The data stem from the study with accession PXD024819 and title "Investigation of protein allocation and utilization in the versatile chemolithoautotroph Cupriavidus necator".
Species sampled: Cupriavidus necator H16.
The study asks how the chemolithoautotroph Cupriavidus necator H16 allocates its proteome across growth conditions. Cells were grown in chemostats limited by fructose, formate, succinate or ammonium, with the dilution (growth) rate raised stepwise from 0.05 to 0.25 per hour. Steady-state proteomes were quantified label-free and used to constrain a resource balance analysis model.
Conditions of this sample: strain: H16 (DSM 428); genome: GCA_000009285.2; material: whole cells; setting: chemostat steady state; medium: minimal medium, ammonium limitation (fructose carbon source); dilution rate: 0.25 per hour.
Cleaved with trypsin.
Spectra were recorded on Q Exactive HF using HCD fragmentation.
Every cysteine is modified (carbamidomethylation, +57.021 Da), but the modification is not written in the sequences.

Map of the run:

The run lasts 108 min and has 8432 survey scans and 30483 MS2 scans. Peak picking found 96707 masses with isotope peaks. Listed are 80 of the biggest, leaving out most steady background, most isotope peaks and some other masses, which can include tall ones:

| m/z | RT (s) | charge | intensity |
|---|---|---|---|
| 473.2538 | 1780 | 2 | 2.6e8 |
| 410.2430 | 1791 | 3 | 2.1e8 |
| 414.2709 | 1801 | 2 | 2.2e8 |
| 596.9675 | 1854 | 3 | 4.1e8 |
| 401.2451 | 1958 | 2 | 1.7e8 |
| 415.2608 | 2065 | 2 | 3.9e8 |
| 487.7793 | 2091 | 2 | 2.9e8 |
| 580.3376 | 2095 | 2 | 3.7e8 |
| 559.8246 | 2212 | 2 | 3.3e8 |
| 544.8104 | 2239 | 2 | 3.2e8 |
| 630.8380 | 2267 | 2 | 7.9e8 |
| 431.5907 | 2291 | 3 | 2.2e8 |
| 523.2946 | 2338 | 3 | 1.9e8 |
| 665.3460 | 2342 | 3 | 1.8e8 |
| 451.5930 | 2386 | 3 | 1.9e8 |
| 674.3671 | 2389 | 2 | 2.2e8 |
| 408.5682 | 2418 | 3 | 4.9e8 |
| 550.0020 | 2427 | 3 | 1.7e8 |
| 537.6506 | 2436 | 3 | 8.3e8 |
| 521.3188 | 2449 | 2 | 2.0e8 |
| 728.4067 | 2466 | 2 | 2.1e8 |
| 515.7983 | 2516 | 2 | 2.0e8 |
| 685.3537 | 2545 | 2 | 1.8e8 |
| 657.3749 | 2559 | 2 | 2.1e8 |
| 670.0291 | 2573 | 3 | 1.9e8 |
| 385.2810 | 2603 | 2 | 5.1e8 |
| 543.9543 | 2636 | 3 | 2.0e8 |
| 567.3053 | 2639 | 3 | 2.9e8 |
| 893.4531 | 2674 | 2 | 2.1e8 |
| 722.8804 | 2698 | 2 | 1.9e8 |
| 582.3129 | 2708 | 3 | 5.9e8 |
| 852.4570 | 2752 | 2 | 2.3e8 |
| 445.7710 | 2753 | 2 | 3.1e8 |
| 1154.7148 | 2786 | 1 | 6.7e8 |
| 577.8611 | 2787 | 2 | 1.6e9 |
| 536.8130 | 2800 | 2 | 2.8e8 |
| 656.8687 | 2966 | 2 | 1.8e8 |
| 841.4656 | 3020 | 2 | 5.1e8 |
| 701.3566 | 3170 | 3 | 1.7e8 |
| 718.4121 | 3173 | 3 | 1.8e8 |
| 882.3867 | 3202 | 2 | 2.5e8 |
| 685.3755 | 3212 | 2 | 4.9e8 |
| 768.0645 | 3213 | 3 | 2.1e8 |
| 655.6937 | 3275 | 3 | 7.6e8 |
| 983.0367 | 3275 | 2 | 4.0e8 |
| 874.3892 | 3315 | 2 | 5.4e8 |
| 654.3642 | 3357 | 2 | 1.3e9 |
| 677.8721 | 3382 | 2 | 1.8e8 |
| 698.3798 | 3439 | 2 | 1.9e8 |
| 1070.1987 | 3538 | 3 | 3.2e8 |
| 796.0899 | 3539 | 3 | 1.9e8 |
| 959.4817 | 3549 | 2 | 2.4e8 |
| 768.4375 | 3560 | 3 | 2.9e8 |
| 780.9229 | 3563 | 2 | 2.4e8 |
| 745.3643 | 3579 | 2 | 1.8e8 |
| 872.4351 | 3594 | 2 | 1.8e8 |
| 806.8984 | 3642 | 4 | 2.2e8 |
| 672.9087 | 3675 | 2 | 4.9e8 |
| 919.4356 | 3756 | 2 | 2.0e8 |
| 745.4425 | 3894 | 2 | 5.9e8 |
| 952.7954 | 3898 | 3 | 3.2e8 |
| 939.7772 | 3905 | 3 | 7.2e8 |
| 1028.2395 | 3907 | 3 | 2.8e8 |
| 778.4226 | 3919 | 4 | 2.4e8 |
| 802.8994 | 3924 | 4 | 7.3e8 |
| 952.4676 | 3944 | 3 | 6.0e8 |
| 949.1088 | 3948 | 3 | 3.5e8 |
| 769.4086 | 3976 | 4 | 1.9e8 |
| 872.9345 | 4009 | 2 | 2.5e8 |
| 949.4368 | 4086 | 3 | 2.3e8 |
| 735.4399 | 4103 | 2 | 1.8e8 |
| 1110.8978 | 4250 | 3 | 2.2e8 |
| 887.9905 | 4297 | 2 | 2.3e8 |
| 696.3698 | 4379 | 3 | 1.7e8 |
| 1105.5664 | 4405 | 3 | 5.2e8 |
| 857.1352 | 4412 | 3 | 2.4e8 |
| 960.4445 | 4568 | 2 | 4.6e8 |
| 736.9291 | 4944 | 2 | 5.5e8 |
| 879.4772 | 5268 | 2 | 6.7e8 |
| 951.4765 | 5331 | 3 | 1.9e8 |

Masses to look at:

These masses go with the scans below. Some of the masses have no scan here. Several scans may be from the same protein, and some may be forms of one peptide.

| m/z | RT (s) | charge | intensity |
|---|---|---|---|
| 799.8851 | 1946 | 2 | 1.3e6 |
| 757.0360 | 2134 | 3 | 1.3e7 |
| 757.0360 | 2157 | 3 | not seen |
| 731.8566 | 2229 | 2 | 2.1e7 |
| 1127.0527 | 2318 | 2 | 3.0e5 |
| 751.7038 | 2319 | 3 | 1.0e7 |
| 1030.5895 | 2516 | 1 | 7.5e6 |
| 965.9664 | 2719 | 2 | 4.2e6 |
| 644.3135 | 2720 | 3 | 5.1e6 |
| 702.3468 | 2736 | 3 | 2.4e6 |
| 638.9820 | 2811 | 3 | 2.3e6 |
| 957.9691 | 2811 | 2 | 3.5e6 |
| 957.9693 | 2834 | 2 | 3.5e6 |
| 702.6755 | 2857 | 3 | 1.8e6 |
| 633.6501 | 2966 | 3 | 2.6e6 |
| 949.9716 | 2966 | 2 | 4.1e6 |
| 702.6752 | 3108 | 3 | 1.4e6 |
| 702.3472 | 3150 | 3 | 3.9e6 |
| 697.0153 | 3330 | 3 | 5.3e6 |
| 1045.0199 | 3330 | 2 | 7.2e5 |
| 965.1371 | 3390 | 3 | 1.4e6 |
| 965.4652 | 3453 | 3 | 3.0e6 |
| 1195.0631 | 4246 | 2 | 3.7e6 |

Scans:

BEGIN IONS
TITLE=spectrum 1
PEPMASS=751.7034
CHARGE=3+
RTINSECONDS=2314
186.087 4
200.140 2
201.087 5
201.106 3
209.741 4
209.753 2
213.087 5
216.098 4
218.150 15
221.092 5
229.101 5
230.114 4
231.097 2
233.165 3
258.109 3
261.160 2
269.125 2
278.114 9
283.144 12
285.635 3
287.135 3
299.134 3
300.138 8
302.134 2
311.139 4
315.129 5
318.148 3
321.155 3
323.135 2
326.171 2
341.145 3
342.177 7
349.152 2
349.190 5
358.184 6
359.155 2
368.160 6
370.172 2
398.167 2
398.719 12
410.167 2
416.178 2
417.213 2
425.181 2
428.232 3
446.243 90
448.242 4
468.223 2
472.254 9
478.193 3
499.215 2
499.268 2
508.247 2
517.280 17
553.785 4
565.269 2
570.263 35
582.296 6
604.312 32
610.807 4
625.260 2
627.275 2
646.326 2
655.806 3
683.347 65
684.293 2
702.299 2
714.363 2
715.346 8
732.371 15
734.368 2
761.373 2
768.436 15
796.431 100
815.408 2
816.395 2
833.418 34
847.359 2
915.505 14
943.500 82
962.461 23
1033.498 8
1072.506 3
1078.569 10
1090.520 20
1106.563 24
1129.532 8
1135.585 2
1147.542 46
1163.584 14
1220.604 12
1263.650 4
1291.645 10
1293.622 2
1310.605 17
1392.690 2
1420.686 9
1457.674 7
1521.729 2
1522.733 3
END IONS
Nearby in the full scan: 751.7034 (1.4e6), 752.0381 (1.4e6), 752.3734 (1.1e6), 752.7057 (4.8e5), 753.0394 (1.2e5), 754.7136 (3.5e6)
Suggested sequence: RSNPDIIFYGGAETQSAPMAK (99%)
From: ABC-type transporter, periplasmic component: HAAT family (H16_A3630, Q0K5N4)
Fragment ions: 218.150 is y(2), 349.190 is y(3), 446.243 is y(4), 517.280 is y(5), 604.312 is y(6), 732.371 is y(7), 833.418 is y(8), 417.213 is y(8)^2+, 962.461 is y(9), 1033.498 is y(10), 1090.520 is y(11), 1147.542 is y(12), 1310.605 is y(13), 655.806 is y(13)^2+, 1457.674 is y(14), 358.184 is b(3), 570.263 is b(5), 285.635 is b(5)^2+, 683.347 is b(6), 342.177 is b(6)^2+, 796.431 is b(7), 398.719 is b(7)^2+, 943.500 is b(8), 472.254 is b(8)^2+, 1106.563 is b(9), 553.785 is b(9)^2+, 1163.584 is b(10), 582.296 is b(10)^2+, 1220.604 is b(11), 610.807 is b(11)^2+, 1291.645 is b(12), 646.326 is b(12)^2+, 1420.686 is b(13), 1521.729 is b(14), 761.373 is b(14)^2+, 200.140 is y(2)-18, 428.232 is y(4)-18, 714.363 is y(7)-18, 715.346 is y(7)-17, 815.408 is y(8)-18, 816.395 is y(8)-17, 508.247 is y(10)-18^2+, 1072.506 is y(11)-18, 1129.532 is y(12)-18, 565.269 is y(12)-18^2+, 768.436 is a(7), 915.505 is a(8), 1078.569 is a(9), 1135.585 is a(10), 1263.650 is a(12), 1392.690 is a(13), 186.087 is internal GGA, 201.087 is internal AE, 201.106 is internal PM-28, 213.087 is internal PD, 216.098 is internal QS, 221.092 is internal YG, 229.101 is internal PM, 230.114 is internal TQ, 231.097 is internal ET, 233.165 is internal IF-28, 258.109 is internal GAE, 261.160 is internal IF, 269.125 is internal QSA-18, 278.114 is internal YGG, 283.144 is internal FY-28, 287.135 is internal QSA, 299.134 is internal SNP, 300.138 is internal APM, 302.134 is internal AET, 311.139 is internal FY, 315.129 is internal GGAE, 326.171 is internal PDI, 341.145 is internal ETQ-18, 349.152 is internal YGGA, 359.155 is internal ETQ, 368.160 is internal FYG, 425.181 is internal FYGG, 1522.733 is b(14) M+1

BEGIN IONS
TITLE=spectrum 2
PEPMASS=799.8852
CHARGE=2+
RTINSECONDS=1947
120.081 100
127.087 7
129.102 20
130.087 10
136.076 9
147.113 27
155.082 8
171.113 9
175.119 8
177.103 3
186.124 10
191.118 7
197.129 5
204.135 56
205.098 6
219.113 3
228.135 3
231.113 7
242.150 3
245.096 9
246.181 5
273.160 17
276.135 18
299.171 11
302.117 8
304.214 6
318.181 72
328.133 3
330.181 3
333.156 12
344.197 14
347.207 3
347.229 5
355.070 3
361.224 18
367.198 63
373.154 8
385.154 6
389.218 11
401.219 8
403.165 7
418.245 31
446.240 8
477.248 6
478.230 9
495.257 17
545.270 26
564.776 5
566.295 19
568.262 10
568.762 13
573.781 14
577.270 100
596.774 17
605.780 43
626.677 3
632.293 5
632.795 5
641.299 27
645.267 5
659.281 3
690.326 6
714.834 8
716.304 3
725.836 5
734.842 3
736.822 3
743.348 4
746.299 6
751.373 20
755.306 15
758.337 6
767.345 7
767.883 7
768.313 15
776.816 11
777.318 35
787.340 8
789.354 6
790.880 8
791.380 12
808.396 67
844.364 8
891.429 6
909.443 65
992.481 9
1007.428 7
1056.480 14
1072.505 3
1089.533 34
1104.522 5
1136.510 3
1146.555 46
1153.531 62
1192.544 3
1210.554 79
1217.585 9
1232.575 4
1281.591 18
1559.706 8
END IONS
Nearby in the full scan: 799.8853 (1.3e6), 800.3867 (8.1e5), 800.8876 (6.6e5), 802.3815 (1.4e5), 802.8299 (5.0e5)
Suggested sequence: LGFAGPM[+15.9949]TGGQAQYGK (99%)
From: ABC-type transporter, periplasmic component: HAAT family (H16_A3630, Q0K5N4)
Fragment ions: 147.113 is y(1), 204.135 is y(2), 367.198 is y(3), 495.257 is y(4), 566.295 is y(5), 751.373 is y(7), 808.396 is y(8), 909.443 is y(9), 1056.480 is y(10), 1153.531 is y(11), 577.270 is y(11)^2+, 1210.554 is y(12), 605.780 is y(12)^2+, 1281.591 is y(13), 641.299 is y(13)^2+, 714.834 is y(14)^2+, 743.348 is y(15)^2+, 171.113 is b(2), 318.181 is b(3), 389.218 is b(4), 446.240 is b(5), 690.326 is b(7), 791.380 is b(8), 1104.522 is b(12), 1232.575 is b(13), 129.102 is y(1)-18, 130.087 is y(1)-17, 186.124 is y(2)-18, 477.248 is y(4)-18, 478.230 is y(4)-17, 891.429 is y(9)-18, 992.481 is y(10)-64, 1089.533 is y(11)-64, 1136.510 is y(11)-17, 545.270 is y(11)-64^2+, 568.262 is y(11)-18^2+, 568.762 is y(11)-17^2+, 1146.555 is y(12)-64, 1192.544 is y(12)-18, 573.781 is y(12)-64^2+, 596.774 is y(12)-18^2+, 1217.585 is y(13)-64, 632.293 is y(13)-18^2+, 361.224 is a(4), 418.245 is a(5), 767.883 is parent-64^2+, 790.880 is parent-18^2+, 127.087 is internal GP-28, 155.082 is internal GP, 177.103 is internal GF-28, 191.118 is internal FA-28, 205.098 is internal GF, 219.113 is internal FA, 245.096 is internal PM[+15.9949], 276.135 is internal GFA, 302.117 is internal GPM[+15.9949], 333.156 is internal GFAG, 373.154 is internal AGPM[+15.9949], 403.165 is internal GPM[+15.9949]T, 120.081 is immonium F, 136.076 is immonium Y, 632.795 is y(13)-18^2+ M+1

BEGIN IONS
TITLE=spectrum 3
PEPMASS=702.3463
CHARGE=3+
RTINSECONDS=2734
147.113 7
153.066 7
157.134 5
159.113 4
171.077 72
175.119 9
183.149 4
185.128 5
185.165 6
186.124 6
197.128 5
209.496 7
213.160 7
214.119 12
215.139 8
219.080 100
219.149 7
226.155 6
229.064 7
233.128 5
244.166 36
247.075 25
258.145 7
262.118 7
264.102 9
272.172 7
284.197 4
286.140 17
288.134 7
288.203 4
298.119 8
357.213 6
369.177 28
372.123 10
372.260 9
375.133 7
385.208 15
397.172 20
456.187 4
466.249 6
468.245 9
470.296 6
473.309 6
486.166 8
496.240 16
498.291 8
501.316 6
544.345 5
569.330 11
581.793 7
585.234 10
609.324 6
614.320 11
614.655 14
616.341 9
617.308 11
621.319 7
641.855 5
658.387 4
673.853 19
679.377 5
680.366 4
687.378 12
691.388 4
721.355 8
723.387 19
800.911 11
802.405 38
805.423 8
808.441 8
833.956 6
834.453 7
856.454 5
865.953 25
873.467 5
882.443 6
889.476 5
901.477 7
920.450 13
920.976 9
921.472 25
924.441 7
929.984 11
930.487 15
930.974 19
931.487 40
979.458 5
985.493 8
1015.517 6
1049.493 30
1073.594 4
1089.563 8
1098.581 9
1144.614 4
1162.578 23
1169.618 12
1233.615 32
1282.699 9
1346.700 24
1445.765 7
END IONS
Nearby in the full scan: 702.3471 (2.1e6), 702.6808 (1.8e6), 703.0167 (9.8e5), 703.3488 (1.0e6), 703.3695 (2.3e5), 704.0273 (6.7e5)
Suggested sequence: DMQN[+0.9840]GIVLAIEDM[+15.9949]NATKPK (90%)
From: ABC-type transporter, periplasmic component: HAAT family (H16_A3630, Q0K5N4)
Fragment ions: 147.113 is y(1), 244.166 is y(2), 372.260 is y(3), 473.309 is y(4), 544.345 is y(5), 658.387 is y(6), 805.423 is y(7), 920.450 is y(8), 1049.493 is y(9), 1162.578 is y(10), 581.793 is y(10)^2+, 1233.615 is y(11), 617.308 is y(11)^2+, 1346.700 is y(12), 673.853 is y(12)^2+, 1445.765 is y(13), 723.387 is y(13)^2+, 808.441 is y(15)^2+, 865.953 is y(16)^2+, 929.984 is y(17)^2+, 247.075 is b(2), 375.133 is b(3), 226.155 is y(2)-18, 856.454 is y(8)-64, 985.493 is y(9)-64, 1098.581 is y(10)-64, 1169.618 is y(11)-64, 1282.699 is y(12)-64, 641.855 is y(12)-64^2+, 691.388 is y(13)-64^2+, 833.956 is y(16)-64^2+, 920.976 is y(17)-18^2+, 921.472 is y(17)-17^2+, 229.064 is b(2)-18, 219.080 is a(2), 284.197 is internal VLA, 286.140 is internal N[+0.9840]GI, 385.208 is internal N[+0.9840]GIV, 834.453 is y(16)-64^2+ M+1, 930.487 is y(17)^2+ M+1

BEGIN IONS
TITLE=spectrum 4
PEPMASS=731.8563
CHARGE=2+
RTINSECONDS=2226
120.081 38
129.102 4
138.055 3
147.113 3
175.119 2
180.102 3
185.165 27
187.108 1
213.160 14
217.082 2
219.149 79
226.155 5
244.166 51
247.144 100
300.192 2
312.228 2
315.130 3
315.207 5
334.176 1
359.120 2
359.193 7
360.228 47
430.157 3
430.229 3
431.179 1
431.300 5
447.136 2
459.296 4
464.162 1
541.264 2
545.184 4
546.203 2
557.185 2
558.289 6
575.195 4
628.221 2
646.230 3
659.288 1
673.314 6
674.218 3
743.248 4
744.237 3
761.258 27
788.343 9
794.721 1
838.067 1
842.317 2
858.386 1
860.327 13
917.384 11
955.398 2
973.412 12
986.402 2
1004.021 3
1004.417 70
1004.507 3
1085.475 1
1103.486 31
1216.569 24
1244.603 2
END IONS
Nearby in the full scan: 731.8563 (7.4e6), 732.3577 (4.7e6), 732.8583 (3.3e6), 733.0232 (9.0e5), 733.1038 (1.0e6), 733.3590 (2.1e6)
Suggested sequence: FVLVSEDDQADPK (99%)
From: ABC-type transporter, periplasmic component: HAAT family (H16_A3630, Q0K5N4)
Fragment ions: 147.113 is y(1), 244.166 is y(2), 359.193 is y(3), 430.229 is y(4), 558.289 is y(5), 673.314 is y(6), 788.343 is y(7), 917.384 is y(8), 1004.417 is y(9), 1103.486 is y(10), 1216.569 is y(11), 247.144 is b(2), 360.228 is b(3), 459.296 is b(4), 129.102 is y(1)-18, 226.155 is y(2)-18, 541.264 is y(5)-17, 986.402 is y(9)-18, 1085.475 is y(10)-18, 219.149 is a(2), 431.300 is a(4), 185.165 is internal VL-28, 187.108 is internal VS, 213.160 is internal VL, 217.082 is internal SE, 300.192 is internal LVS, 312.228 is internal VLV, 315.130 is internal DQA, 359.120 is internal DDQ, 430.157 is internal DDQA, 431.179 is internal VSED, 447.136 is internal SEDD, 120.081 is immonium F

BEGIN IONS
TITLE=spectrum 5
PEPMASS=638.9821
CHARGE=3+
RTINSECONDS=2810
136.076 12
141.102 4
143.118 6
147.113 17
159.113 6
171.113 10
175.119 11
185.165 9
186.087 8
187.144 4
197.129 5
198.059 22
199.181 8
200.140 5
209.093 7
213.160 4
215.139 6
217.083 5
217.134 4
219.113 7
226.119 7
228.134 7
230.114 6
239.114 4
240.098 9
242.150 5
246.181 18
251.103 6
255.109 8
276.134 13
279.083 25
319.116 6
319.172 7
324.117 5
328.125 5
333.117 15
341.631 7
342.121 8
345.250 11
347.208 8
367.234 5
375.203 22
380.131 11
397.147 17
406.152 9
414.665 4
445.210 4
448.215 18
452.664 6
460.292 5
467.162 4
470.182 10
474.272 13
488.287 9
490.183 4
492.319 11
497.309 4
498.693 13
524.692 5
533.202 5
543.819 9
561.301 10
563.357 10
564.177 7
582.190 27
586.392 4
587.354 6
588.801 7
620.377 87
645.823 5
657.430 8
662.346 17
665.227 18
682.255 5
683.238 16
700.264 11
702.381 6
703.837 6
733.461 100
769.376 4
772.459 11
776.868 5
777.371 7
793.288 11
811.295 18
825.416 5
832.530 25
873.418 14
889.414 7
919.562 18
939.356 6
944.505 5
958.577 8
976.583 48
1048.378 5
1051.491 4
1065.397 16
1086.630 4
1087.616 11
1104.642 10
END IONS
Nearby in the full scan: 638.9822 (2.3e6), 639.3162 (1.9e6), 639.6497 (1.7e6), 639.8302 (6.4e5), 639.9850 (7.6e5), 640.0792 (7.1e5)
Suggested sequence: M[+15.9949]MTSDTQQGSVIGAFVVK (85%) or MM[+15.9949]TSDTQQGSVIGAFVVK (15%)
The doubt is over which residue is modified.
From: ABC-type transporter, periplasmic component: HAAT family (H16_A3630, Q0K5N4)
Fragment ions (best match): 147.113 is y(1), 246.181 is y(2), 345.250 is y(3), 492.319 is y(4), 563.357 is y(5), 620.377 is y(6), 733.461 is y(7), 367.234 is y(7)^2+, 832.530 is y(8), 919.562 is y(9), 976.583 is y(10), 1104.642 is y(11), 279.083 is b(2), 380.131 is b(3), 467.162 is b(4), 582.190 is b(5), 683.238 is b(6), 811.295 is b(7), 939.356 is b(8), 958.577 is y(10)-18, 1086.630 is y(11)-18, 1087.616 is y(11)-17, 543.819 is y(11)-18^2+, 564.177 is b(5)-18, 665.227 is b(6)-18, 793.288 is b(7)-18, 1065.397 is b(10)-18, 143.118 is internal IG-28, 171.113 is internal IG, 185.165 is internal VI-28, 186.087 is internal QG, 213.160 is internal VI, 217.083 is internal DT, 219.113 is internal AF, 230.114 is internal TQ, 242.150 is internal IGA, 276.134 is internal GAF, 375.203 is internal GAFV

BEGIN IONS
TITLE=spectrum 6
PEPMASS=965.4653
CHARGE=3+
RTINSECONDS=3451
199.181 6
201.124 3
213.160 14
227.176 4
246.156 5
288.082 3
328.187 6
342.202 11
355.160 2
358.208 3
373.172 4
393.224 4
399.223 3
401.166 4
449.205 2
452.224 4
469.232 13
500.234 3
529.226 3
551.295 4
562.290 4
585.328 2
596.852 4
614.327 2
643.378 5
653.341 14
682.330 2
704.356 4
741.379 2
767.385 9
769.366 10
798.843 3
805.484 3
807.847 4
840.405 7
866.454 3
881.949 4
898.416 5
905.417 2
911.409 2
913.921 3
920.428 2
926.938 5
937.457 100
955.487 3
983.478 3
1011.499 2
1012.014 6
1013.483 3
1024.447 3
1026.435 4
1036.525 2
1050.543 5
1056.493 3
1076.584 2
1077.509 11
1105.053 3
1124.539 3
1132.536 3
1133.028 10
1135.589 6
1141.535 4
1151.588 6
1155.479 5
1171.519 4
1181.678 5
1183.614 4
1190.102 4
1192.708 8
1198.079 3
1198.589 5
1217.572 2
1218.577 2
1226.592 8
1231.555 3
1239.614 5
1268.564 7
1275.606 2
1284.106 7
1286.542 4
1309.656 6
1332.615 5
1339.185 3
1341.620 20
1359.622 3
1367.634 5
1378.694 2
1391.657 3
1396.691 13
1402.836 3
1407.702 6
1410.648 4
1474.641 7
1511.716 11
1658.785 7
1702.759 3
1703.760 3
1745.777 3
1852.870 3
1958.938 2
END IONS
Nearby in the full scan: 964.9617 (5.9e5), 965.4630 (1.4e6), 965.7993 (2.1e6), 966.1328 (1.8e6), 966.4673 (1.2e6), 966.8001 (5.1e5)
Suggested sequence: LVDN[+0.9840]GIQGMLGHFN[+0.9840]SGTTIPASMVYNR (99%)
From: ABC-type transporter, periplasmic component: HAAT family (H16_A3630, Q0K5N4)
Fragment ions: 452.224 is y(3), 551.295 is y(4), 682.330 is y(5), 769.366 is y(6), 840.405 is y(7), 937.457 is y(8), 469.232 is y(8)^2+, 1050.543 is y(9), 1151.588 is y(10), 1309.656 is y(12), 1396.691 is y(13), 1511.716 is y(14), 1658.785 is y(15), 1852.870 is y(17), 926.938 is y(17)^2+, 983.478 is y(18)^2+, 1077.509 is y(20)^2+, 1141.535 is y(21)^2+, 1198.079 is y(22)^2+, 1226.592 is y(23)^2+, 1284.106 is y(24)^2+, 1341.620 is y(25)^2+, 213.160 is b(2), 328.187 is b(3), 500.234 is b(5), 741.379 is b(7), 920.428 is y(8)-17, 1132.536 is y(21)-18^2+, 1133.028 is y(21)-17^2+, 1332.615 is y(25)-18^2+, 913.921 is b(18)-18^2+, 288.082 is internal DN[+0.9840]G, 401.166 is internal DN[+0.9840]GI, 1198.589 is y(22)^2+ M+1

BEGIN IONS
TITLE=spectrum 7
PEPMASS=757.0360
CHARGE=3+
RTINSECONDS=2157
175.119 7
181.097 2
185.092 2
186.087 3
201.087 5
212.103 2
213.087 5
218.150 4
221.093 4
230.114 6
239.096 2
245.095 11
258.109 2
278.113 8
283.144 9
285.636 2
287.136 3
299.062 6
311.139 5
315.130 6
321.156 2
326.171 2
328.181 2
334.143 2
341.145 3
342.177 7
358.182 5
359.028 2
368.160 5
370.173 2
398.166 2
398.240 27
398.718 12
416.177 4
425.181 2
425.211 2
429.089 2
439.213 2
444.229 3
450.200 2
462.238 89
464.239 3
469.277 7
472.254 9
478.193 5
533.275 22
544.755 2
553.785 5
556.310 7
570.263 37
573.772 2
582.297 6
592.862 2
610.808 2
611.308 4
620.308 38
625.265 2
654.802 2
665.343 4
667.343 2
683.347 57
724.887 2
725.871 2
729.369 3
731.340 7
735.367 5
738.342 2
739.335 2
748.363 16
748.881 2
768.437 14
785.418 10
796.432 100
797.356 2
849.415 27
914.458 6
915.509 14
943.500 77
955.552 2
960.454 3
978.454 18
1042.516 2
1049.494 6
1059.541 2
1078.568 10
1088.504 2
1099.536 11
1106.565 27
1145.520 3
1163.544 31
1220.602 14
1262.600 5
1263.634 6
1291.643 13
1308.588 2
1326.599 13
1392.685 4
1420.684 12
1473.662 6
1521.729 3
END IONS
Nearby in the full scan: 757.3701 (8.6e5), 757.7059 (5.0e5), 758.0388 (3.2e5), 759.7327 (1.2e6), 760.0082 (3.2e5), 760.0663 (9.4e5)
Relative to scan 1, the neutral mass is about 16.00 Da heavier. Recurring here: scan 1's b(9)^2+, b(10)^2+, b(11), b(11)^2+, b(12), b(13), b(14) and y(2). Moved by the same mass: scan 1's y(4) to 462.238, y(5) to 533.275, y(6) to 620.308, y(7) to 748.363, y(8) to 849.415.
Suggested sequence: RSNPDIIFYGGAETQSAPM[+15.9949]AK (99%)
From: ABC-type transporter, periplasmic component: HAAT family (H16_A3630, Q0K5N4)
Fragment ions: 218.150 is y(2), 462.238 is y(4), 533.275 is y(5), 620.308 is y(6), 748.363 is y(7), 849.415 is y(8), 425.211 is y(8)^2+, 978.454 is y(9), 1049.494 is y(10), 1163.544 is y(12), 1326.599 is y(13), 1473.662 is y(14), 358.182 is b(3), 570.263 is b(5), 285.636 is b(5)^2+, 683.347 is b(6), 342.177 is b(6)^2+, 796.432 is b(7), 398.718 is b(7)^2+, 943.500 is b(8), 472.254 is b(8)^2+, 1106.565 is b(9), 553.785 is b(9)^2+, 582.297 is b(10)^2+, 1220.602 is b(11), 610.808 is b(11)^2+, 1291.643 is b(12), 1420.684 is b(13), 1521.729 is b(14), 398.240 is y(4)-64, 444.229 is y(4)-18, 469.277 is y(5)-64, 556.310 is y(6)-64, 731.340 is y(7)-17, 785.418 is y(8)-64, 914.458 is y(9)-64, 960.454 is y(9)-18, 1042.516 is y(11)-64, 1088.504 is y(11)-18, 544.755 is y(11)-18^2+, 1099.536 is y(12)-64, 1145.520 is y(12)-18, 1262.600 is y(13)-64, 1308.588 is y(13)-18, 654.802 is y(13)-18^2+, 665.343 is b(6)-18, 768.437 is a(7), 915.509 is a(8), 1078.568 is a(9), 1392.685 is a(13), 185.092 is internal PD-28, 186.087 is internal GGA, 201.087 is internal AE, 212.103 is internal NP, 213.087 is internal PD, 221.093 is internal YG, 230.114 is internal TQ, 245.095 is internal PM[+15.9949], 258.109 is internal GAE, 278.113 is internal YGG, 283.144 is internal FY-28, 287.136 is internal QSA, 311.139 is internal FY, 315.130 is internal GGAE, 326.171 is internal PDI, 368.160 is internal FYG, 425.181 is internal FYGG

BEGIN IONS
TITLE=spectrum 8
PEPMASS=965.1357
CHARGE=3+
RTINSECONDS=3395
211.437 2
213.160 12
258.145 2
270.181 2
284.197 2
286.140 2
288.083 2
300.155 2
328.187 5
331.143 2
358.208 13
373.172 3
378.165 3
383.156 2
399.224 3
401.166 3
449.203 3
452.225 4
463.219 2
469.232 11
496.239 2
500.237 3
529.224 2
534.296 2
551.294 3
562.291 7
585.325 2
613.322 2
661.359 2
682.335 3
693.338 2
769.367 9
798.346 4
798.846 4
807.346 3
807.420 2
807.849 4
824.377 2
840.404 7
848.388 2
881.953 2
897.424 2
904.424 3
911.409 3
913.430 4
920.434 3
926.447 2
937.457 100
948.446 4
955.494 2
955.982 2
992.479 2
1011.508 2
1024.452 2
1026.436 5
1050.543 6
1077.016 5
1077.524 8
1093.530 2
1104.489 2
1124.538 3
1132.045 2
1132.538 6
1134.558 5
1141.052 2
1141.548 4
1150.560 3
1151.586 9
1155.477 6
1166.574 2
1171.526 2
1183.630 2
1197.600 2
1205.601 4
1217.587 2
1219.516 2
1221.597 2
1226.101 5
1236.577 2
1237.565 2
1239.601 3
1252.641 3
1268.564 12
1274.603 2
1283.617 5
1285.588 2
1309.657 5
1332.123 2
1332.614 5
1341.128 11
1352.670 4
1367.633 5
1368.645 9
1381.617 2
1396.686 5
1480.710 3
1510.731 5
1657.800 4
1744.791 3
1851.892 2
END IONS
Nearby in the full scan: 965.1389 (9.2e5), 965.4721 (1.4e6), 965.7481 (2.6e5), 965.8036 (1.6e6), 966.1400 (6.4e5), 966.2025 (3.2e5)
Compared with scan 6, this peptide measures about 0.99 Da lighter. Recurring here: scan 6's y(6), y(7), y(8), y(8)^2+, y(9), y(10), y(12) and y(13). Moved by the same mass, divided by the ion's charge: that scan's y(14) to 1510.731, y(15) to 1657.800, y(17) to 1851.892, y(17)^2+ to 926.447, y(20)^2+ to 1077.016.
Suggested sequence: LVDN[+0.9840]GIQGMLGHFNSGTTIPASMVYNR (99%)
From: ABC-type transporter, periplasmic component: HAAT family (H16_A3630, Q0K5N4)
Fragment ions: 452.225 is y(3), 551.294 is y(4), 682.335 is y(5), 769.367 is y(6), 840.404 is y(7), 937.457 is y(8), 469.232 is y(8)^2+, 1050.543 is y(9), 1151.586 is y(10), 1252.641 is y(11), 1309.657 is y(12), 1396.686 is y(13), 1510.731 is y(14), 1657.800 is y(15), 1851.892 is y(17), 926.447 is y(17)^2+, 1077.016 is y(20)^2+, 1141.052 is y(21)^2+, 1197.600 is y(22)^2+, 1226.101 is y(23)^2+, 1283.617 is y(24)^2+, 1341.128 is y(25)^2+, 213.160 is b(2), 328.187 is b(3), 500.237 is b(5), 613.322 is b(6), 1221.597 is b(24)^2+, 920.434 is y(8)-17, 1134.558 is y(10)-17, 1132.045 is y(21)-18^2+, 1132.538 is y(21)-17^2+, 1217.587 is y(23)-17^2+, 1274.603 is y(24)-18^2+, 1332.123 is y(25)-18^2+, 1332.614 is y(25)-17^2+, 913.430 is b(18)-18^2+, 585.325 is a(6), 286.140 is internal N[+0.9840]GI, 288.083 is internal DN[+0.9840]G, 401.166 is internal DN[+0.9840]GI, 1077.524 is y(20)^2+ M+1, 1141.548 is y(21)^2+ M+1

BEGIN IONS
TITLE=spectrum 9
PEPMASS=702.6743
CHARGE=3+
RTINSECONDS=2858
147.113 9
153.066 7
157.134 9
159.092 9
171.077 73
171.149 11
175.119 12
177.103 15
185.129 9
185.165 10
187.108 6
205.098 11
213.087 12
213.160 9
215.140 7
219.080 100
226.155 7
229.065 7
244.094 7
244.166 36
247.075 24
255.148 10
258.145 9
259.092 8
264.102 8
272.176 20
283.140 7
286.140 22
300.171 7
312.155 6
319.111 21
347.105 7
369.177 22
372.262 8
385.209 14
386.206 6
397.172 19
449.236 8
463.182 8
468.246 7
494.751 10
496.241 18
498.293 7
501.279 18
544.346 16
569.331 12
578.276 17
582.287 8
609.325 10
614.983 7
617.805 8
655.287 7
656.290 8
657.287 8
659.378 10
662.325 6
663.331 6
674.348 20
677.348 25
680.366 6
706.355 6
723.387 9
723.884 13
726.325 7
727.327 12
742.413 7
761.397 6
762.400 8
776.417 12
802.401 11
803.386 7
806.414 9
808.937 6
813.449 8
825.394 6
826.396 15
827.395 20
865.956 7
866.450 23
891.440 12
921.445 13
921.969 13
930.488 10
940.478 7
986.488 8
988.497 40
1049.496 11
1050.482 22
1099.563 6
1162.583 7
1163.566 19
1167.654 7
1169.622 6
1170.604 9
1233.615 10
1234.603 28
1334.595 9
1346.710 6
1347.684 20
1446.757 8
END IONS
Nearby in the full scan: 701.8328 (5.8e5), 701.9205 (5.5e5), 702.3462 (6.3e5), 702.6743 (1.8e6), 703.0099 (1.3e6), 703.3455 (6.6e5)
Relative to scan 3, the neutral mass is about 0.98 Da heavier. The peaks in common include that scan's b(2), y(1), y(2), y(3) and y(5). Shifted by that mass: scan 3's y(6) to 659.378, y(7) to 806.414, y(8) to 921.445, y(9) to 1050.482, y(10) to 1163.566.
Suggested sequence: DMQN[+0.9840]GIVLAIEDM[+15.9949]N[+0.9840]ATKPK (98%)
From: ABC-type transporter, periplasmic component: HAAT family (H16_A3630, Q0K5N4)
Fragment ions: 147.113 is y(1), 244.166 is y(2), 372.262 is y(3), 544.346 is y(5), 659.378 is y(6), 806.414 is y(7), 921.445 is y(8), 1050.482 is y(9), 1163.566 is y(10), 582.287 is y(10)^2+, 1234.603 is y(11), 617.805 is y(11)^2+, 1347.684 is y(12), 674.348 is y(12)^2+, 1446.757 is y(13), 723.884 is y(13)^2+, 808.937 is y(15)^2+, 866.450 is y(16)^2+, 930.488 is y(17)^2+, 247.075 is b(2), 226.155 is y(2)-18, 742.413 is y(7)-64, 986.488 is y(9)-64, 1099.563 is y(10)-64, 1170.604 is y(11)-64, 921.969 is y(17)-17^2+, 229.065 is b(2)-18, 219.080 is a(2), 286.140 is internal N[+0.9840]GI, 385.209 is internal N[+0.9840]GIV

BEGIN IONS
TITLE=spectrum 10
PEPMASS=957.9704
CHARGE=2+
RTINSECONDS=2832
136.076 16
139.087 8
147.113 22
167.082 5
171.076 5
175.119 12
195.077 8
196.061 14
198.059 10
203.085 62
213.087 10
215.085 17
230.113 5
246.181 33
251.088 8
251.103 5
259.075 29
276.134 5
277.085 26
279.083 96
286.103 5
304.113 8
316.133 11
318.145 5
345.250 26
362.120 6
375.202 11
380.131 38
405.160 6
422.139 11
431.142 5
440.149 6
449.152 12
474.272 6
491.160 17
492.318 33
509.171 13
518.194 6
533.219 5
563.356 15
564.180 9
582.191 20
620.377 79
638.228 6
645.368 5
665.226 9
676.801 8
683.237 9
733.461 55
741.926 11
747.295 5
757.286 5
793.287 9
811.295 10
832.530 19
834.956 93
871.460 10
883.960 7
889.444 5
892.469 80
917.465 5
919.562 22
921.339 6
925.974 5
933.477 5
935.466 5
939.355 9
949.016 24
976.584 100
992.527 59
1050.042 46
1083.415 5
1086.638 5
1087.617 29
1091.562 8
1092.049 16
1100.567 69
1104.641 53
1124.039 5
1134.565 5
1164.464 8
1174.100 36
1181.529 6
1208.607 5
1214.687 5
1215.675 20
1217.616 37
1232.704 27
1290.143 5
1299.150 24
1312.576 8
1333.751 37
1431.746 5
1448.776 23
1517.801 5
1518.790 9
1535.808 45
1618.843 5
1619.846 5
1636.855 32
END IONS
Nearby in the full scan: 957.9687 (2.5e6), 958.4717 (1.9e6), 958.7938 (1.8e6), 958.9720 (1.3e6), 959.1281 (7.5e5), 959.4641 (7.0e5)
Same neutral mass as scan 5, at another charge and at about the same time. A modification may sit on another residue here, which would move the fragments between the two sites. Shared peaks include that scan's y(4), y(5), y(6), y(7), y(8), y(9), y(10) and y(11).
Suggested sequence: MM[+15.9949]TSDTQQGSVIGAFVVK (60%) or M[+15.9949]MTSDTQQGSVIGAFVVK (40%)
The doubt is over which residue is modified.
From: ABC-type transporter, periplasmic component: HAAT family (H16_A3630, Q0K5N4)
Fragment ions (best match): 147.113 is y(1), 246.181 is y(2), 345.250 is y(3), 492.318 is y(4), 563.356 is y(5), 620.377 is y(6), 733.461 is y(7), 832.530 is y(8), 919.562 is y(9), 976.584 is y(10), 1104.641 is y(11), 1232.704 is y(12), 1333.751 is y(13), 1448.776 is y(14), 1535.808 is y(15), 1636.855 is y(16), 279.083 is b(2), 380.131 is b(3), 582.191 is b(5), 683.237 is b(6), 811.295 is b(7), 939.355 is b(8), 1083.415 is b(10), 1086.638 is y(11)-18, 1087.617 is y(11)-17, 1214.687 is y(12)-18, 1215.675 is y(12)-17, 1431.746 is y(14)-17, 1517.801 is y(15)-18, 1518.790 is y(15)-17, 1618.843 is y(16)-18, 215.085 is b(2)-64, 316.133 is b(3)-64, 362.120 is b(3)-18, 449.152 is b(4)-18, 518.194 is b(5)-64, 564.180 is b(5)-18, 665.226 is b(6)-18, 747.295 is b(7)-64, 793.287 is b(7)-18, 921.339 is b(8)-18, 1164.464 is b(11)-18, 251.088 is a(2), 925.974 is parent-64^2+, 230.113 is internal TQ, 276.134 is internal GAF, 286.103 is internal TSD-18, 304.113 is internal TSD, 375.202 is internal GAFV, 405.160 is internal TSDT, 1619.846 is y(16)-18 M+1

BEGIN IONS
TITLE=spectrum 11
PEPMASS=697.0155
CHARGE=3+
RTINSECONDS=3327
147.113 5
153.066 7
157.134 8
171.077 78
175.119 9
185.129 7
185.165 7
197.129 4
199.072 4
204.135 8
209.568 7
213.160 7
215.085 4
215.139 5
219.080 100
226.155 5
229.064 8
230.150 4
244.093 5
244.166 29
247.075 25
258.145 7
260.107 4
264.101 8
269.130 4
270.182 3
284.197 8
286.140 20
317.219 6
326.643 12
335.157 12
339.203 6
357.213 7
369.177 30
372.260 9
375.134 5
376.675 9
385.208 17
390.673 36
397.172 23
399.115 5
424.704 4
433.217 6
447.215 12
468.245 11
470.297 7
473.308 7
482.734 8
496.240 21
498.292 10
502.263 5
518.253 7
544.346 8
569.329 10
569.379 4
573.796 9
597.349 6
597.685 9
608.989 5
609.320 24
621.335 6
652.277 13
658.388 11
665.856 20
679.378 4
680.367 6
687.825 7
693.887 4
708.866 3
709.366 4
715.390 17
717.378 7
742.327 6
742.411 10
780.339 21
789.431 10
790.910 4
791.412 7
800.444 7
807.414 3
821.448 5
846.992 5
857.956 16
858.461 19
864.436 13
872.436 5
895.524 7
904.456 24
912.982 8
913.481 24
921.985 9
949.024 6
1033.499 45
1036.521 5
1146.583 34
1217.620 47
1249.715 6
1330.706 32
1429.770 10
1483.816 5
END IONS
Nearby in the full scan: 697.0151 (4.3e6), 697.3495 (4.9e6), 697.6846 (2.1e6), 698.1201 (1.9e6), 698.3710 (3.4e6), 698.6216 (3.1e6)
Against scan 3, the neutral mass is about 15.99 Da lighter. Recurring here: that scan's b(2), b(3), y(1), y(2), y(3), y(4), y(5) and y(6). Moved by the same mass, divided by the ion's charge: scan 3's y(7) to 789.431, y(8) to 904.456, y(9) to 1033.499, y(10) to 1146.583, y(10)^2+ to 573.796.
Suggested sequence: DMQN[+0.9840]GIVLAIEDMNATKPK (90%)
From: ABC-type transporter, periplasmic component: HAAT family (H16_A3630, Q0K5N4)
Fragment ions: 147.113 is y(1), 244.166 is y(2), 372.260 is y(3), 473.308 is y(4), 544.346 is y(5), 658.388 is y(6), 789.431 is y(7), 904.456 is y(8), 1033.499 is y(9), 1146.583 is y(10), 573.796 is y(10)^2+, 1217.620 is y(11), 1330.706 is y(12), 665.856 is y(12)^2+, 1429.770 is y(13), 715.390 is y(13)^2+, 800.444 is y(15)^2+, 857.956 is y(16)^2+, 921.985 is y(17)^2+, 247.075 is b(2), 375.134 is b(3), 226.155 is y(2)-18, 912.982 is y(17)-18^2+, 913.481 is y(17)-17^2+, 229.064 is b(2)-18, 219.080 is a(2), 157.134 is internal LA-28, 185.129 is internal LA, 185.165 is internal IV-28, 213.160 is internal IV, 230.150 is internal TK, 244.093 is internal QN[+0.9840], 260.107 is internal MQ, 270.182 is internal GIV, 284.197 is internal VLA, 286.140 is internal N[+0.9840]GI, 385.208 is internal N[+0.9840]GIV, 858.461 is y(16)^2+ M+1

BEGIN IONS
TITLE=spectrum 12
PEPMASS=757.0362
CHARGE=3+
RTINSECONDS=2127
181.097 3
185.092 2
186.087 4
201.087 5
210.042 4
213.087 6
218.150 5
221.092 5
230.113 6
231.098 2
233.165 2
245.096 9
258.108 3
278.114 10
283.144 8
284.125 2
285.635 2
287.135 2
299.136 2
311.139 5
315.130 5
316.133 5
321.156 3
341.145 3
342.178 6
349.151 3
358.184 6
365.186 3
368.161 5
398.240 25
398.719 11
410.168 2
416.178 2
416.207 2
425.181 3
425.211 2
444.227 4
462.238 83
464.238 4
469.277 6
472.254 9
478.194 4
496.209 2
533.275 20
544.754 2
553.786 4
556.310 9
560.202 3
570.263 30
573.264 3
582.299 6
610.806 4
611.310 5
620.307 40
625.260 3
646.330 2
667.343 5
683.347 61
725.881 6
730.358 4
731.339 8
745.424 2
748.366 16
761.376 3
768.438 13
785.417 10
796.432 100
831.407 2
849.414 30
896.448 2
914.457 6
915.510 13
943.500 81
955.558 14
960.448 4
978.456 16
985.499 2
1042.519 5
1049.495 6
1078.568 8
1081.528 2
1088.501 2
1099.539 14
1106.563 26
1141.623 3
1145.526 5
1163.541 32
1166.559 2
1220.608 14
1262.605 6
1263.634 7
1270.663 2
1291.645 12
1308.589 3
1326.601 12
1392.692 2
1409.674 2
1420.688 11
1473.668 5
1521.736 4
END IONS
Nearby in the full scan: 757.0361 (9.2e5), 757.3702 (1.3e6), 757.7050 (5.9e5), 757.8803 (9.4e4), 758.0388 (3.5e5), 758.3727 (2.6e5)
The same precursor as scan 7 and at about the same time. The peaks in common include that scan's y(7), y(8), y(8)^2+, y(9), y(10), y(12), y(13) and y(14).
Suggested sequence: RSNPDIIFYGGAETQSAPM[+15.9949]AK (99%)
From: ABC-type transporter, periplasmic component: HAAT family (H16_A3630, Q0K5N4)
Fragment ions: 218.150 is y(2), 365.186 is y(3), 462.238 is y(4), 533.275 is y(5), 620.307 is y(6), 748.366 is y(7), 849.414 is y(8), 425.211 is y(8)^2+, 978.456 is y(9), 1049.495 is y(10), 1163.541 is y(12), 1326.601 is y(13), 1473.668 is y(14), 358.184 is b(3), 570.263 is b(5), 285.635 is b(5)^2+, 683.347 is b(6), 342.178 is b(6)^2+, 796.432 is b(7), 398.719 is b(7)^2+, 943.500 is b(8), 472.254 is b(8)^2+, 1106.563 is b(9), 553.786 is b(9)^2+, 582.299 is b(10)^2+, 1220.608 is b(11), 610.806 is b(11)^2+, 1291.645 is b(12), 646.330 is b(12)^2+, 1420.688 is b(13), 1521.736 is b(14), 761.376 is b(14)^2+, 398.240 is y(4)-64, 444.227 is y(4)-18, 469.277 is y(5)-64, 556.310 is y(6)-64, 730.358 is y(7)-18, 731.339 is y(7)-17, 785.417 is y(8)-64, 831.407 is y(8)-18, 416.207 is y(8)-18^2+, 914.457 is y(9)-64, 960.448 is y(9)-18, 985.499 is y(10)-64, 1042.519 is y(11)-64, 1088.501 is y(11)-18, 544.754 is y(11)-18^2+, 1099.539 is y(12)-64, 1145.526 is y(12)-18, 573.264 is y(12)-18^2+, 1262.605 is y(13)-64, 1308.589 is y(13)-18, 1409.674 is y(14)-64, 768.438 is a(7), 915.510 is a(8), 1078.568 is a(9), 1392.692 is a(13), 185.092 is internal PD-28, 186.087 is internal GGA, 201.087 is internal AE, 213.087 is internal PD, 221.092 is internal YG, 230.113 is internal TQ, 231.098 is internal ET, 245.096 is internal PM[+15.9949], 258.108 is internal GAE, 278.114 is internal YGG, 283.144 is internal FY-28, 287.135 is internal QSA, 299.136 is internal SNP, 311.139 is internal FY, 315.130 is internal GGAE, 316.133 is internal APM[+15.9949], 349.151 is internal YGGA, 368.161 is internal FYG, 425.181 is internal FYGG, 611.310 is b(11)^2+ M+1

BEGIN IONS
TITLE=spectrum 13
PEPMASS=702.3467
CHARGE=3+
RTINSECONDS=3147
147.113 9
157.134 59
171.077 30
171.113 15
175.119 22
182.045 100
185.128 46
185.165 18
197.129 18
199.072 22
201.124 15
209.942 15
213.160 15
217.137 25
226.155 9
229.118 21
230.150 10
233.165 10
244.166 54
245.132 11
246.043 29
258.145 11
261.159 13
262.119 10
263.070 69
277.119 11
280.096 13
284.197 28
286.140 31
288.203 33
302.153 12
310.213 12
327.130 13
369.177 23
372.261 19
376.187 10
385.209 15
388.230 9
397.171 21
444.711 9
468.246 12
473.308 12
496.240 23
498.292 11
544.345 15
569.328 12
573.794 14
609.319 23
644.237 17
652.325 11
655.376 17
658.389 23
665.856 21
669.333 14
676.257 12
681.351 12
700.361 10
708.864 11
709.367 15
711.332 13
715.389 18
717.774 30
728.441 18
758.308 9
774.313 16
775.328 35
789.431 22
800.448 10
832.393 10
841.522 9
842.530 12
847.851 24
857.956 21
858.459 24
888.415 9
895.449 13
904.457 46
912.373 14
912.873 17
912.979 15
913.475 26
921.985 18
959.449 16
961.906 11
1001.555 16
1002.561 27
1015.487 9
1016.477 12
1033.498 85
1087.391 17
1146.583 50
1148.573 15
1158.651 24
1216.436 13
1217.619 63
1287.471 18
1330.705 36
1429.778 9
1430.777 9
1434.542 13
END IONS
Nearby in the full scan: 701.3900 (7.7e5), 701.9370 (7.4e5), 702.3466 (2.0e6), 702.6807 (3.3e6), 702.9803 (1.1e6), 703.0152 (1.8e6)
Same precursor as scan 3, but 7 min later. A modification may sit on another residue here, which would move the fragments between the two sites. Recurring here: that scan's y(1), y(2), y(3), y(4), y(5) and y(6).
Suggested sequence: DM[+15.9949]QN[+0.9840]GIVLAIEDMNATKPK (99%)
From: ABC-type transporter, periplasmic component: HAAT family (H16_A3630, Q0K5N4)
Fragment ions: 147.113 is y(1), 244.166 is y(2), 372.261 is y(3), 473.308 is y(4), 544.345 is y(5), 658.389 is y(6), 789.431 is y(7), 904.457 is y(8), 1033.498 is y(9), 1146.583 is y(10), 573.794 is y(10)^2+, 1217.619 is y(11), 609.319 is y(11)^2+, 1330.705 is y(12), 665.856 is y(12)^2+, 1429.778 is y(13), 715.389 is y(13)^2+, 800.448 is y(15)^2+, 857.956 is y(16)^2+, 921.985 is y(17)^2+, 263.070 is b(2), 676.257 is b(6), 775.328 is b(7), 888.415 is b(8), 959.449 is b(9), 226.155 is y(2)-18, 1015.487 is y(9)-18, 1016.477 is y(9)-17, 912.979 is y(17)-18^2+, 913.475 is y(17)-17^2+, 199.072 is b(2)-64, 327.130 is b(3)-64, 711.332 is b(7)-64, 758.308 is b(7)-17, 895.449 is b(9)-64, 284.197 is internal VLA, 286.140 is internal N[+0.9840]GI, 385.209 is internal N[+0.9840]GIV, 858.459 is y(16)^2+ M+1, 1430.777 is y(13) M+1

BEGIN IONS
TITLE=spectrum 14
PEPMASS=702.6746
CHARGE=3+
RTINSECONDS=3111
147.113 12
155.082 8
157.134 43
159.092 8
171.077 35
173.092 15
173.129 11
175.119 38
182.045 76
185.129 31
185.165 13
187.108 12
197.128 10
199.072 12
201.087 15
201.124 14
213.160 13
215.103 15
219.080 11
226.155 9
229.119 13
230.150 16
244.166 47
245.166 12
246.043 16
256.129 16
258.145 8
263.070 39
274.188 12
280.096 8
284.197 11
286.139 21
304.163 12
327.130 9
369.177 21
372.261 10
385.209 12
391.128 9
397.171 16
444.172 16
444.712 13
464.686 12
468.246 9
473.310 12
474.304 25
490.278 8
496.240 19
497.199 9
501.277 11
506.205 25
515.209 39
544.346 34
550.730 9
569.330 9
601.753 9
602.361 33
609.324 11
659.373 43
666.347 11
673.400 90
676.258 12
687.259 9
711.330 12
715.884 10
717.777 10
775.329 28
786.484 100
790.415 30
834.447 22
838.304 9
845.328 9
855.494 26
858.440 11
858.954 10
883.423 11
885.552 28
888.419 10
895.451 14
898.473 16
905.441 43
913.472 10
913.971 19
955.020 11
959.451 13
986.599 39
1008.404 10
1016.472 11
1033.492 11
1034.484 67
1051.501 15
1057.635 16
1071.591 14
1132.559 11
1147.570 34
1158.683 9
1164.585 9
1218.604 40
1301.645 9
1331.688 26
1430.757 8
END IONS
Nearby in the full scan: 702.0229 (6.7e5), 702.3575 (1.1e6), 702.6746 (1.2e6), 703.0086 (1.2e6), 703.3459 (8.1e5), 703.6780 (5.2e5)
Same precursor as scan 9, but 4 min later. A modification may sit on another residue here, which would move the fragments between the two sites. The peaks in common include that scan's y(1), y(2), y(3), y(5) and y(6).
Suggested sequence: DM[+15.9949]QN[+0.9840]GIVLAIEDMN[+0.9840]ATKPK (95%)
From: ABC-type transporter, periplasmic component: HAAT family (H16_A3630, Q0K5N4)
Fragment ions: 147.113 is y(1), 244.166 is y(2), 372.261 is y(3), 473.310 is y(4), 544.346 is y(5), 659.373 is y(6), 790.415 is y(7), 905.441 is y(8), 1034.484 is y(9), 1147.570 is y(10), 1218.604 is y(11), 1331.688 is y(12), 666.347 is y(12)^2+, 1430.757 is y(13), 715.884 is y(13)^2+, 263.070 is b(2), 391.128 is b(3), 676.258 is b(6), 775.329 is b(7), 888.419 is b(8), 959.451 is b(9), 226.155 is y(2)-18, 444.712 is y(8)-17^2+, 1016.472 is y(9)-18, 913.472 is y(17)-18^2+, 913.971 is y(17)-17^2+, 199.072 is b(2)-64, 327.130 is b(3)-64, 711.330 is b(7)-64, 895.451 is b(9)-64, 284.197 is internal VLA, 286.139 is internal N[+0.9840]GI, 385.209 is internal N[+0.9840]GIV

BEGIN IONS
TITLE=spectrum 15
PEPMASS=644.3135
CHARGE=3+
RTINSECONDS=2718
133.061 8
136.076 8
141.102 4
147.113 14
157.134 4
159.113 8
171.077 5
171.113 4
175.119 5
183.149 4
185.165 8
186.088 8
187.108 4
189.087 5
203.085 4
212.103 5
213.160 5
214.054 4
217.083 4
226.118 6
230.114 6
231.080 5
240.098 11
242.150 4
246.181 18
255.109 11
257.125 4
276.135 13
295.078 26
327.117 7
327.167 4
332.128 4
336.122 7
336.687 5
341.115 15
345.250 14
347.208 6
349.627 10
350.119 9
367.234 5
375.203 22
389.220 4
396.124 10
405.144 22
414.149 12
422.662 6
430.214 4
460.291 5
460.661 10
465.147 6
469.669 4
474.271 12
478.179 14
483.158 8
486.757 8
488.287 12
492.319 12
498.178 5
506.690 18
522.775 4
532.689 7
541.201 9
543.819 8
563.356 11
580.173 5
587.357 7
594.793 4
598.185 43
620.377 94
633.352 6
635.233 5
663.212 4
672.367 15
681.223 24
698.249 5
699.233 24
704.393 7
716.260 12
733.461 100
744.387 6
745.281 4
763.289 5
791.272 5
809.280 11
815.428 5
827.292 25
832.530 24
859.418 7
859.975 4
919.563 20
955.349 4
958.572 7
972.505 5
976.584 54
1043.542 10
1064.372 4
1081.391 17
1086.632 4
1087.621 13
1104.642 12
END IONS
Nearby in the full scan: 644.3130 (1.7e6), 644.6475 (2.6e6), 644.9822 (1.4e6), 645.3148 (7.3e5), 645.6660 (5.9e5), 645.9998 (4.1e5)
Against scan 5, this peptide measures about 15.99 Da heavier. The peaks in common include scan 5's y(5), y(6), y(7), y(7)^2+, y(8), y(9), y(10) and y(11). Shifted by that mass: scan 5's b(2) to 295.078, b(3) to 396.124, b(4) to 483.158, b(5) to 598.185, b(6) to 699.233.
Suggested sequence: M[+15.9949]M[+15.9949]TSDTQQGSVIGAFVVK (99%)
From: ABC-type transporter, periplasmic component: HAAT family (H16_A3630, Q0K5N4)
Fragment ions: 147.113 is y(1), 246.181 is y(2), 345.250 is y(3), 492.319 is y(4), 563.356 is y(5), 620.377 is y(6), 733.461 is y(7), 367.234 is y(7)^2+, 832.530 is y(8), 919.563 is y(9), 976.584 is y(10), 1104.642 is y(11), 295.078 is b(2), 396.124 is b(3), 483.158 is b(4), 598.185 is b(5), 699.233 is b(6), 827.292 is b(7), 955.349 is b(8), 958.572 is y(10)-18, 1086.632 is y(11)-18, 1087.621 is y(11)-17, 543.819 is y(11)-18^2+, 231.080 is b(2)-64, 332.128 is b(3)-64, 465.147 is b(4)-18, 580.173 is b(5)-18, 635.233 is b(6)-64, 681.223 is b(6)-18, 763.289 is b(7)-64, 809.280 is b(7)-18, 1081.391 is b(10)-18, 159.113 is internal SV-28, 171.077 is internal TS-18, 171.113 is internal IG, 185.165 is internal VI-28, 186.088 is internal QG, 187.108 is internal SV, 189.087 is internal TS, 212.103 is internal TQ-18, 213.160 is internal VI, 217.083 is internal DT, 230.114 is internal TQ, 242.150 is internal IGA, 257.125 is internal QQ, 276.135 is internal GAF, 336.122 is internal M[+15.9949]TS, 375.203 is internal GAFV, 389.220 is internal IGAF

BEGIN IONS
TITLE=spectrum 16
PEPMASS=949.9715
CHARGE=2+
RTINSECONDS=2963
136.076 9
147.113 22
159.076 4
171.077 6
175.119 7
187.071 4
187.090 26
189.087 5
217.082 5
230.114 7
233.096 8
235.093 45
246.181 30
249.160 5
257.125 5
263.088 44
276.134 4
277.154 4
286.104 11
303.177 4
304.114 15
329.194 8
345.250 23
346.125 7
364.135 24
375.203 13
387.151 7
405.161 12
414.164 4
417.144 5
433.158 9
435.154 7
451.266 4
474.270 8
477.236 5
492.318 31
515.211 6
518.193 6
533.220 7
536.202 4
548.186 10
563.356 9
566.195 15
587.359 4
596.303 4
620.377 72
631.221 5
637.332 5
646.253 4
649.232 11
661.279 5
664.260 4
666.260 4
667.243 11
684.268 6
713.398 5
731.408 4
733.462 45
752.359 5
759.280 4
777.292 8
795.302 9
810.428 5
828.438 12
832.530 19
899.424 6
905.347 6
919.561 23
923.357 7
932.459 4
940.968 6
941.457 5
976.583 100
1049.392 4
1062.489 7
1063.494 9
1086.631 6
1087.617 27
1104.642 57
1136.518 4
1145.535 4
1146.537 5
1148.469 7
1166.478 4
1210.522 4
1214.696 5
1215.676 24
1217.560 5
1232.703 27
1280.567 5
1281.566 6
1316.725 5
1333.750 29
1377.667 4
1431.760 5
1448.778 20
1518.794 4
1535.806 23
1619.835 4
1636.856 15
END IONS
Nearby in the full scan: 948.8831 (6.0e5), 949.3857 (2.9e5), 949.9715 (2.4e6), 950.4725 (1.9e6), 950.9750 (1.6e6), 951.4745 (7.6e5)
Relative to scan 5, the neutral mass is about 16.00 Da lighter. The peaks in common include that scan's y(4), y(5), y(6), y(7), y(8), y(9), y(10) and y(11). Moved by the same mass: scan 5's b(2) to 263.088, b(3) to 364.135, b(5) to 566.195, b(6) to 667.243, b(7) to 795.302.
Suggested sequence: MMTSDTQQGSVIGAFVVK (99%)
From: ABC-type transporter, periplasmic component: HAAT family (H16_A3630, Q0K5N4)
Fragment ions: 147.113 is y(1), 246.181 is y(2), 345.250 is y(3), 492.318 is y(4), 563.356 is y(5), 620.377 is y(6), 733.462 is y(7), 832.530 is y(8), 919.561 is y(9), 976.583 is y(10), 1104.642 is y(11), 1232.703 is y(12), 1333.750 is y(13), 1448.778 is y(14), 1535.806 is y(15), 1636.856 is y(16), 263.088 is b(2), 364.135 is b(3), 566.195 is b(5), 667.243 is b(6), 795.302 is b(7), 923.357 is b(8), 1166.478 is b(11), 1086.631 is y(11)-18, 1087.617 is y(11)-17, 1214.696 is y(12)-18, 1215.676 is y(12)-17, 1316.725 is y(13)-17, 1431.760 is y(14)-17, 1518.794 is y(15)-17, 1619.835 is y(16)-17, 346.125 is b(3)-18, 433.158 is b(4)-18, 548.186 is b(5)-18, 649.232 is b(6)-18, 777.292 is b(7)-18, 905.347 is b(8)-18, 1148.469 is b(11)-18, 235.093 is a(2), 940.968 is parent-18^2+, 941.457 is parent-17^2+, 171.077 is internal TS-18, 189.087 is internal TS, 217.082 is internal DT, 230.114 is internal TQ, 233.096 is internal MT, 257.125 is internal QQ, 276.134 is internal GAF, 286.104 is internal TSD-18, 304.114 is internal TSD, 375.203 is internal GAFV, 405.161 is internal TSDT, 435.154 is internal MTSD
Likely co-fragmented peptide: DAGDEEAM[+15.9949]YFDADYIR/2 at m/z 948.88, with 175.119 is y(1), 187.071 is b(2), 451.266 is y(3), 637.332 is y(5), 752.359 is y(6), 899.424 is y(7), 1062.489 is y(8), 1280.567 is y(10)

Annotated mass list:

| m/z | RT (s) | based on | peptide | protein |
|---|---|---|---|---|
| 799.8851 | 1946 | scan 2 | LGFAGPM[+15.9949]TGGQAQYGK | ABC-type transporter, periplasmic component: HAAT family (Q0K5N4) |
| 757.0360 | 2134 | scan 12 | RSNPDIIFYGGAETQSAPM[+15.9949]AK | ABC-type transporter, periplasmic component: HAAT family (Q0K5N4) |
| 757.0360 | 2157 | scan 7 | RSNPDIIFYGGAETQSAPM[+15.9949]AK | ABC-type transporter, periplasmic component: HAAT family (Q0K5N4) |
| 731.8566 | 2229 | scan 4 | FVLVSEDDQADPK | ABC-type transporter, periplasmic component: HAAT family (Q0K5N4) |
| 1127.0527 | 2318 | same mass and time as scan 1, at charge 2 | RSNPDIIFYGGAETQSAPMAK | ABC-type transporter, periplasmic component: HAAT family (Q0K5N4) |
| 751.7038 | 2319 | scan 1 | RSNPDIIFYGGAETQSAPMAK | ABC-type transporter, periplasmic component: HAAT family (Q0K5N4) |
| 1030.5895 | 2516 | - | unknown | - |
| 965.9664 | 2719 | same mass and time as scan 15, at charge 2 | M[+15.9949]M[+15.9949]TSDTQQGSVIGAFVVK | ABC-type transporter, periplasmic component: HAAT family (Q0K5N4) |
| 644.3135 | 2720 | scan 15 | M[+15.9949]M[+15.9949]TSDTQQGSVIGAFVVK | ABC-type transporter, periplasmic component: HAAT family (Q0K5N4) |
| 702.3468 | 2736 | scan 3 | DMQN[+0.9840]GIVLAIEDM[+15.9949]NATKPK | ABC-type transporter, periplasmic component: HAAT family (Q0K5N4) |
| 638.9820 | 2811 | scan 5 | M[+15.9949]MTSDTQQGSVIGAFVVK (site uncertain) | ABC-type transporter, periplasmic component: HAAT family (Q0K5N4) |
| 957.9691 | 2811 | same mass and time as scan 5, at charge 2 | M[+15.9949]MTSDTQQGSVIGAFVVK (site uncertain) | ABC-type transporter, periplasmic component: HAAT family (Q0K5N4) |
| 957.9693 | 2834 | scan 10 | MM[+15.9949]TSDTQQGSVIGAFVVK (site uncertain) | ABC-type transporter, periplasmic component: HAAT family (Q0K5N4) |
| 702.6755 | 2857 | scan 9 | DMQN[+0.9840]GIVLAIEDM[+15.9949]N[+0.9840]ATKPK | ABC-type transporter, periplasmic component: HAAT family (Q0K5N4) |
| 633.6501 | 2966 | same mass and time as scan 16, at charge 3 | MMTSDTQQGSVIGAFVVK | ABC-type transporter, periplasmic component: HAAT family (Q0K5N4) |
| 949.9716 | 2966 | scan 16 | MMTSDTQQGSVIGAFVVK | ABC-type transporter, periplasmic component: HAAT family (Q0K5N4) |
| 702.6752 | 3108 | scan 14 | DM[+15.9949]QN[+0.9840]GIVLAIEDMN[+0.9840]ATKPK | ABC-type transporter, periplasmic component: HAAT family (Q0K5N4) |
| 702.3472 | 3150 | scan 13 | DM[+15.9949]QN[+0.9840]GIVLAIEDMNATKPK | ABC-type transporter, periplasmic component: HAAT family (Q0K5N4) |
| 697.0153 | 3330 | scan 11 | DMQN[+0.9840]GIVLAIEDMNATKPK | ABC-type transporter, periplasmic component: HAAT family (Q0K5N4) |
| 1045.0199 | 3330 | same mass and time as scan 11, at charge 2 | DMQN[+0.9840]GIVLAIEDMNATKPK | ABC-type transporter, periplasmic component: HAAT family (Q0K5N4) |
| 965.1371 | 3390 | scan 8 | LVDN[+0.9840]GIQGMLGHFNSGTTIPASMVYNR | ABC-type transporter, periplasmic component: HAAT family (Q0K5N4) |
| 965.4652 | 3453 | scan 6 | LVDN[+0.9840]GIQGMLGHFN[+0.9840]SGTTIPASMVYNR | ABC-type transporter, periplasmic component: HAAT family (Q0K5N4) |
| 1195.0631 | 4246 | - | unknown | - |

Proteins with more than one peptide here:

- Scans 1, 2, 3, 4, 5, 6, 7, 8, 9, 10, 11, 12, 13, 14, 15 and 16: 6 peptides of ABC-type transporter, periplasmic component: HAAT family (H16_A3630, Q0K5N4). These scans cover residues 34-68, 76-88, 97-123, 148-165 and 222-242 of its 383 residues.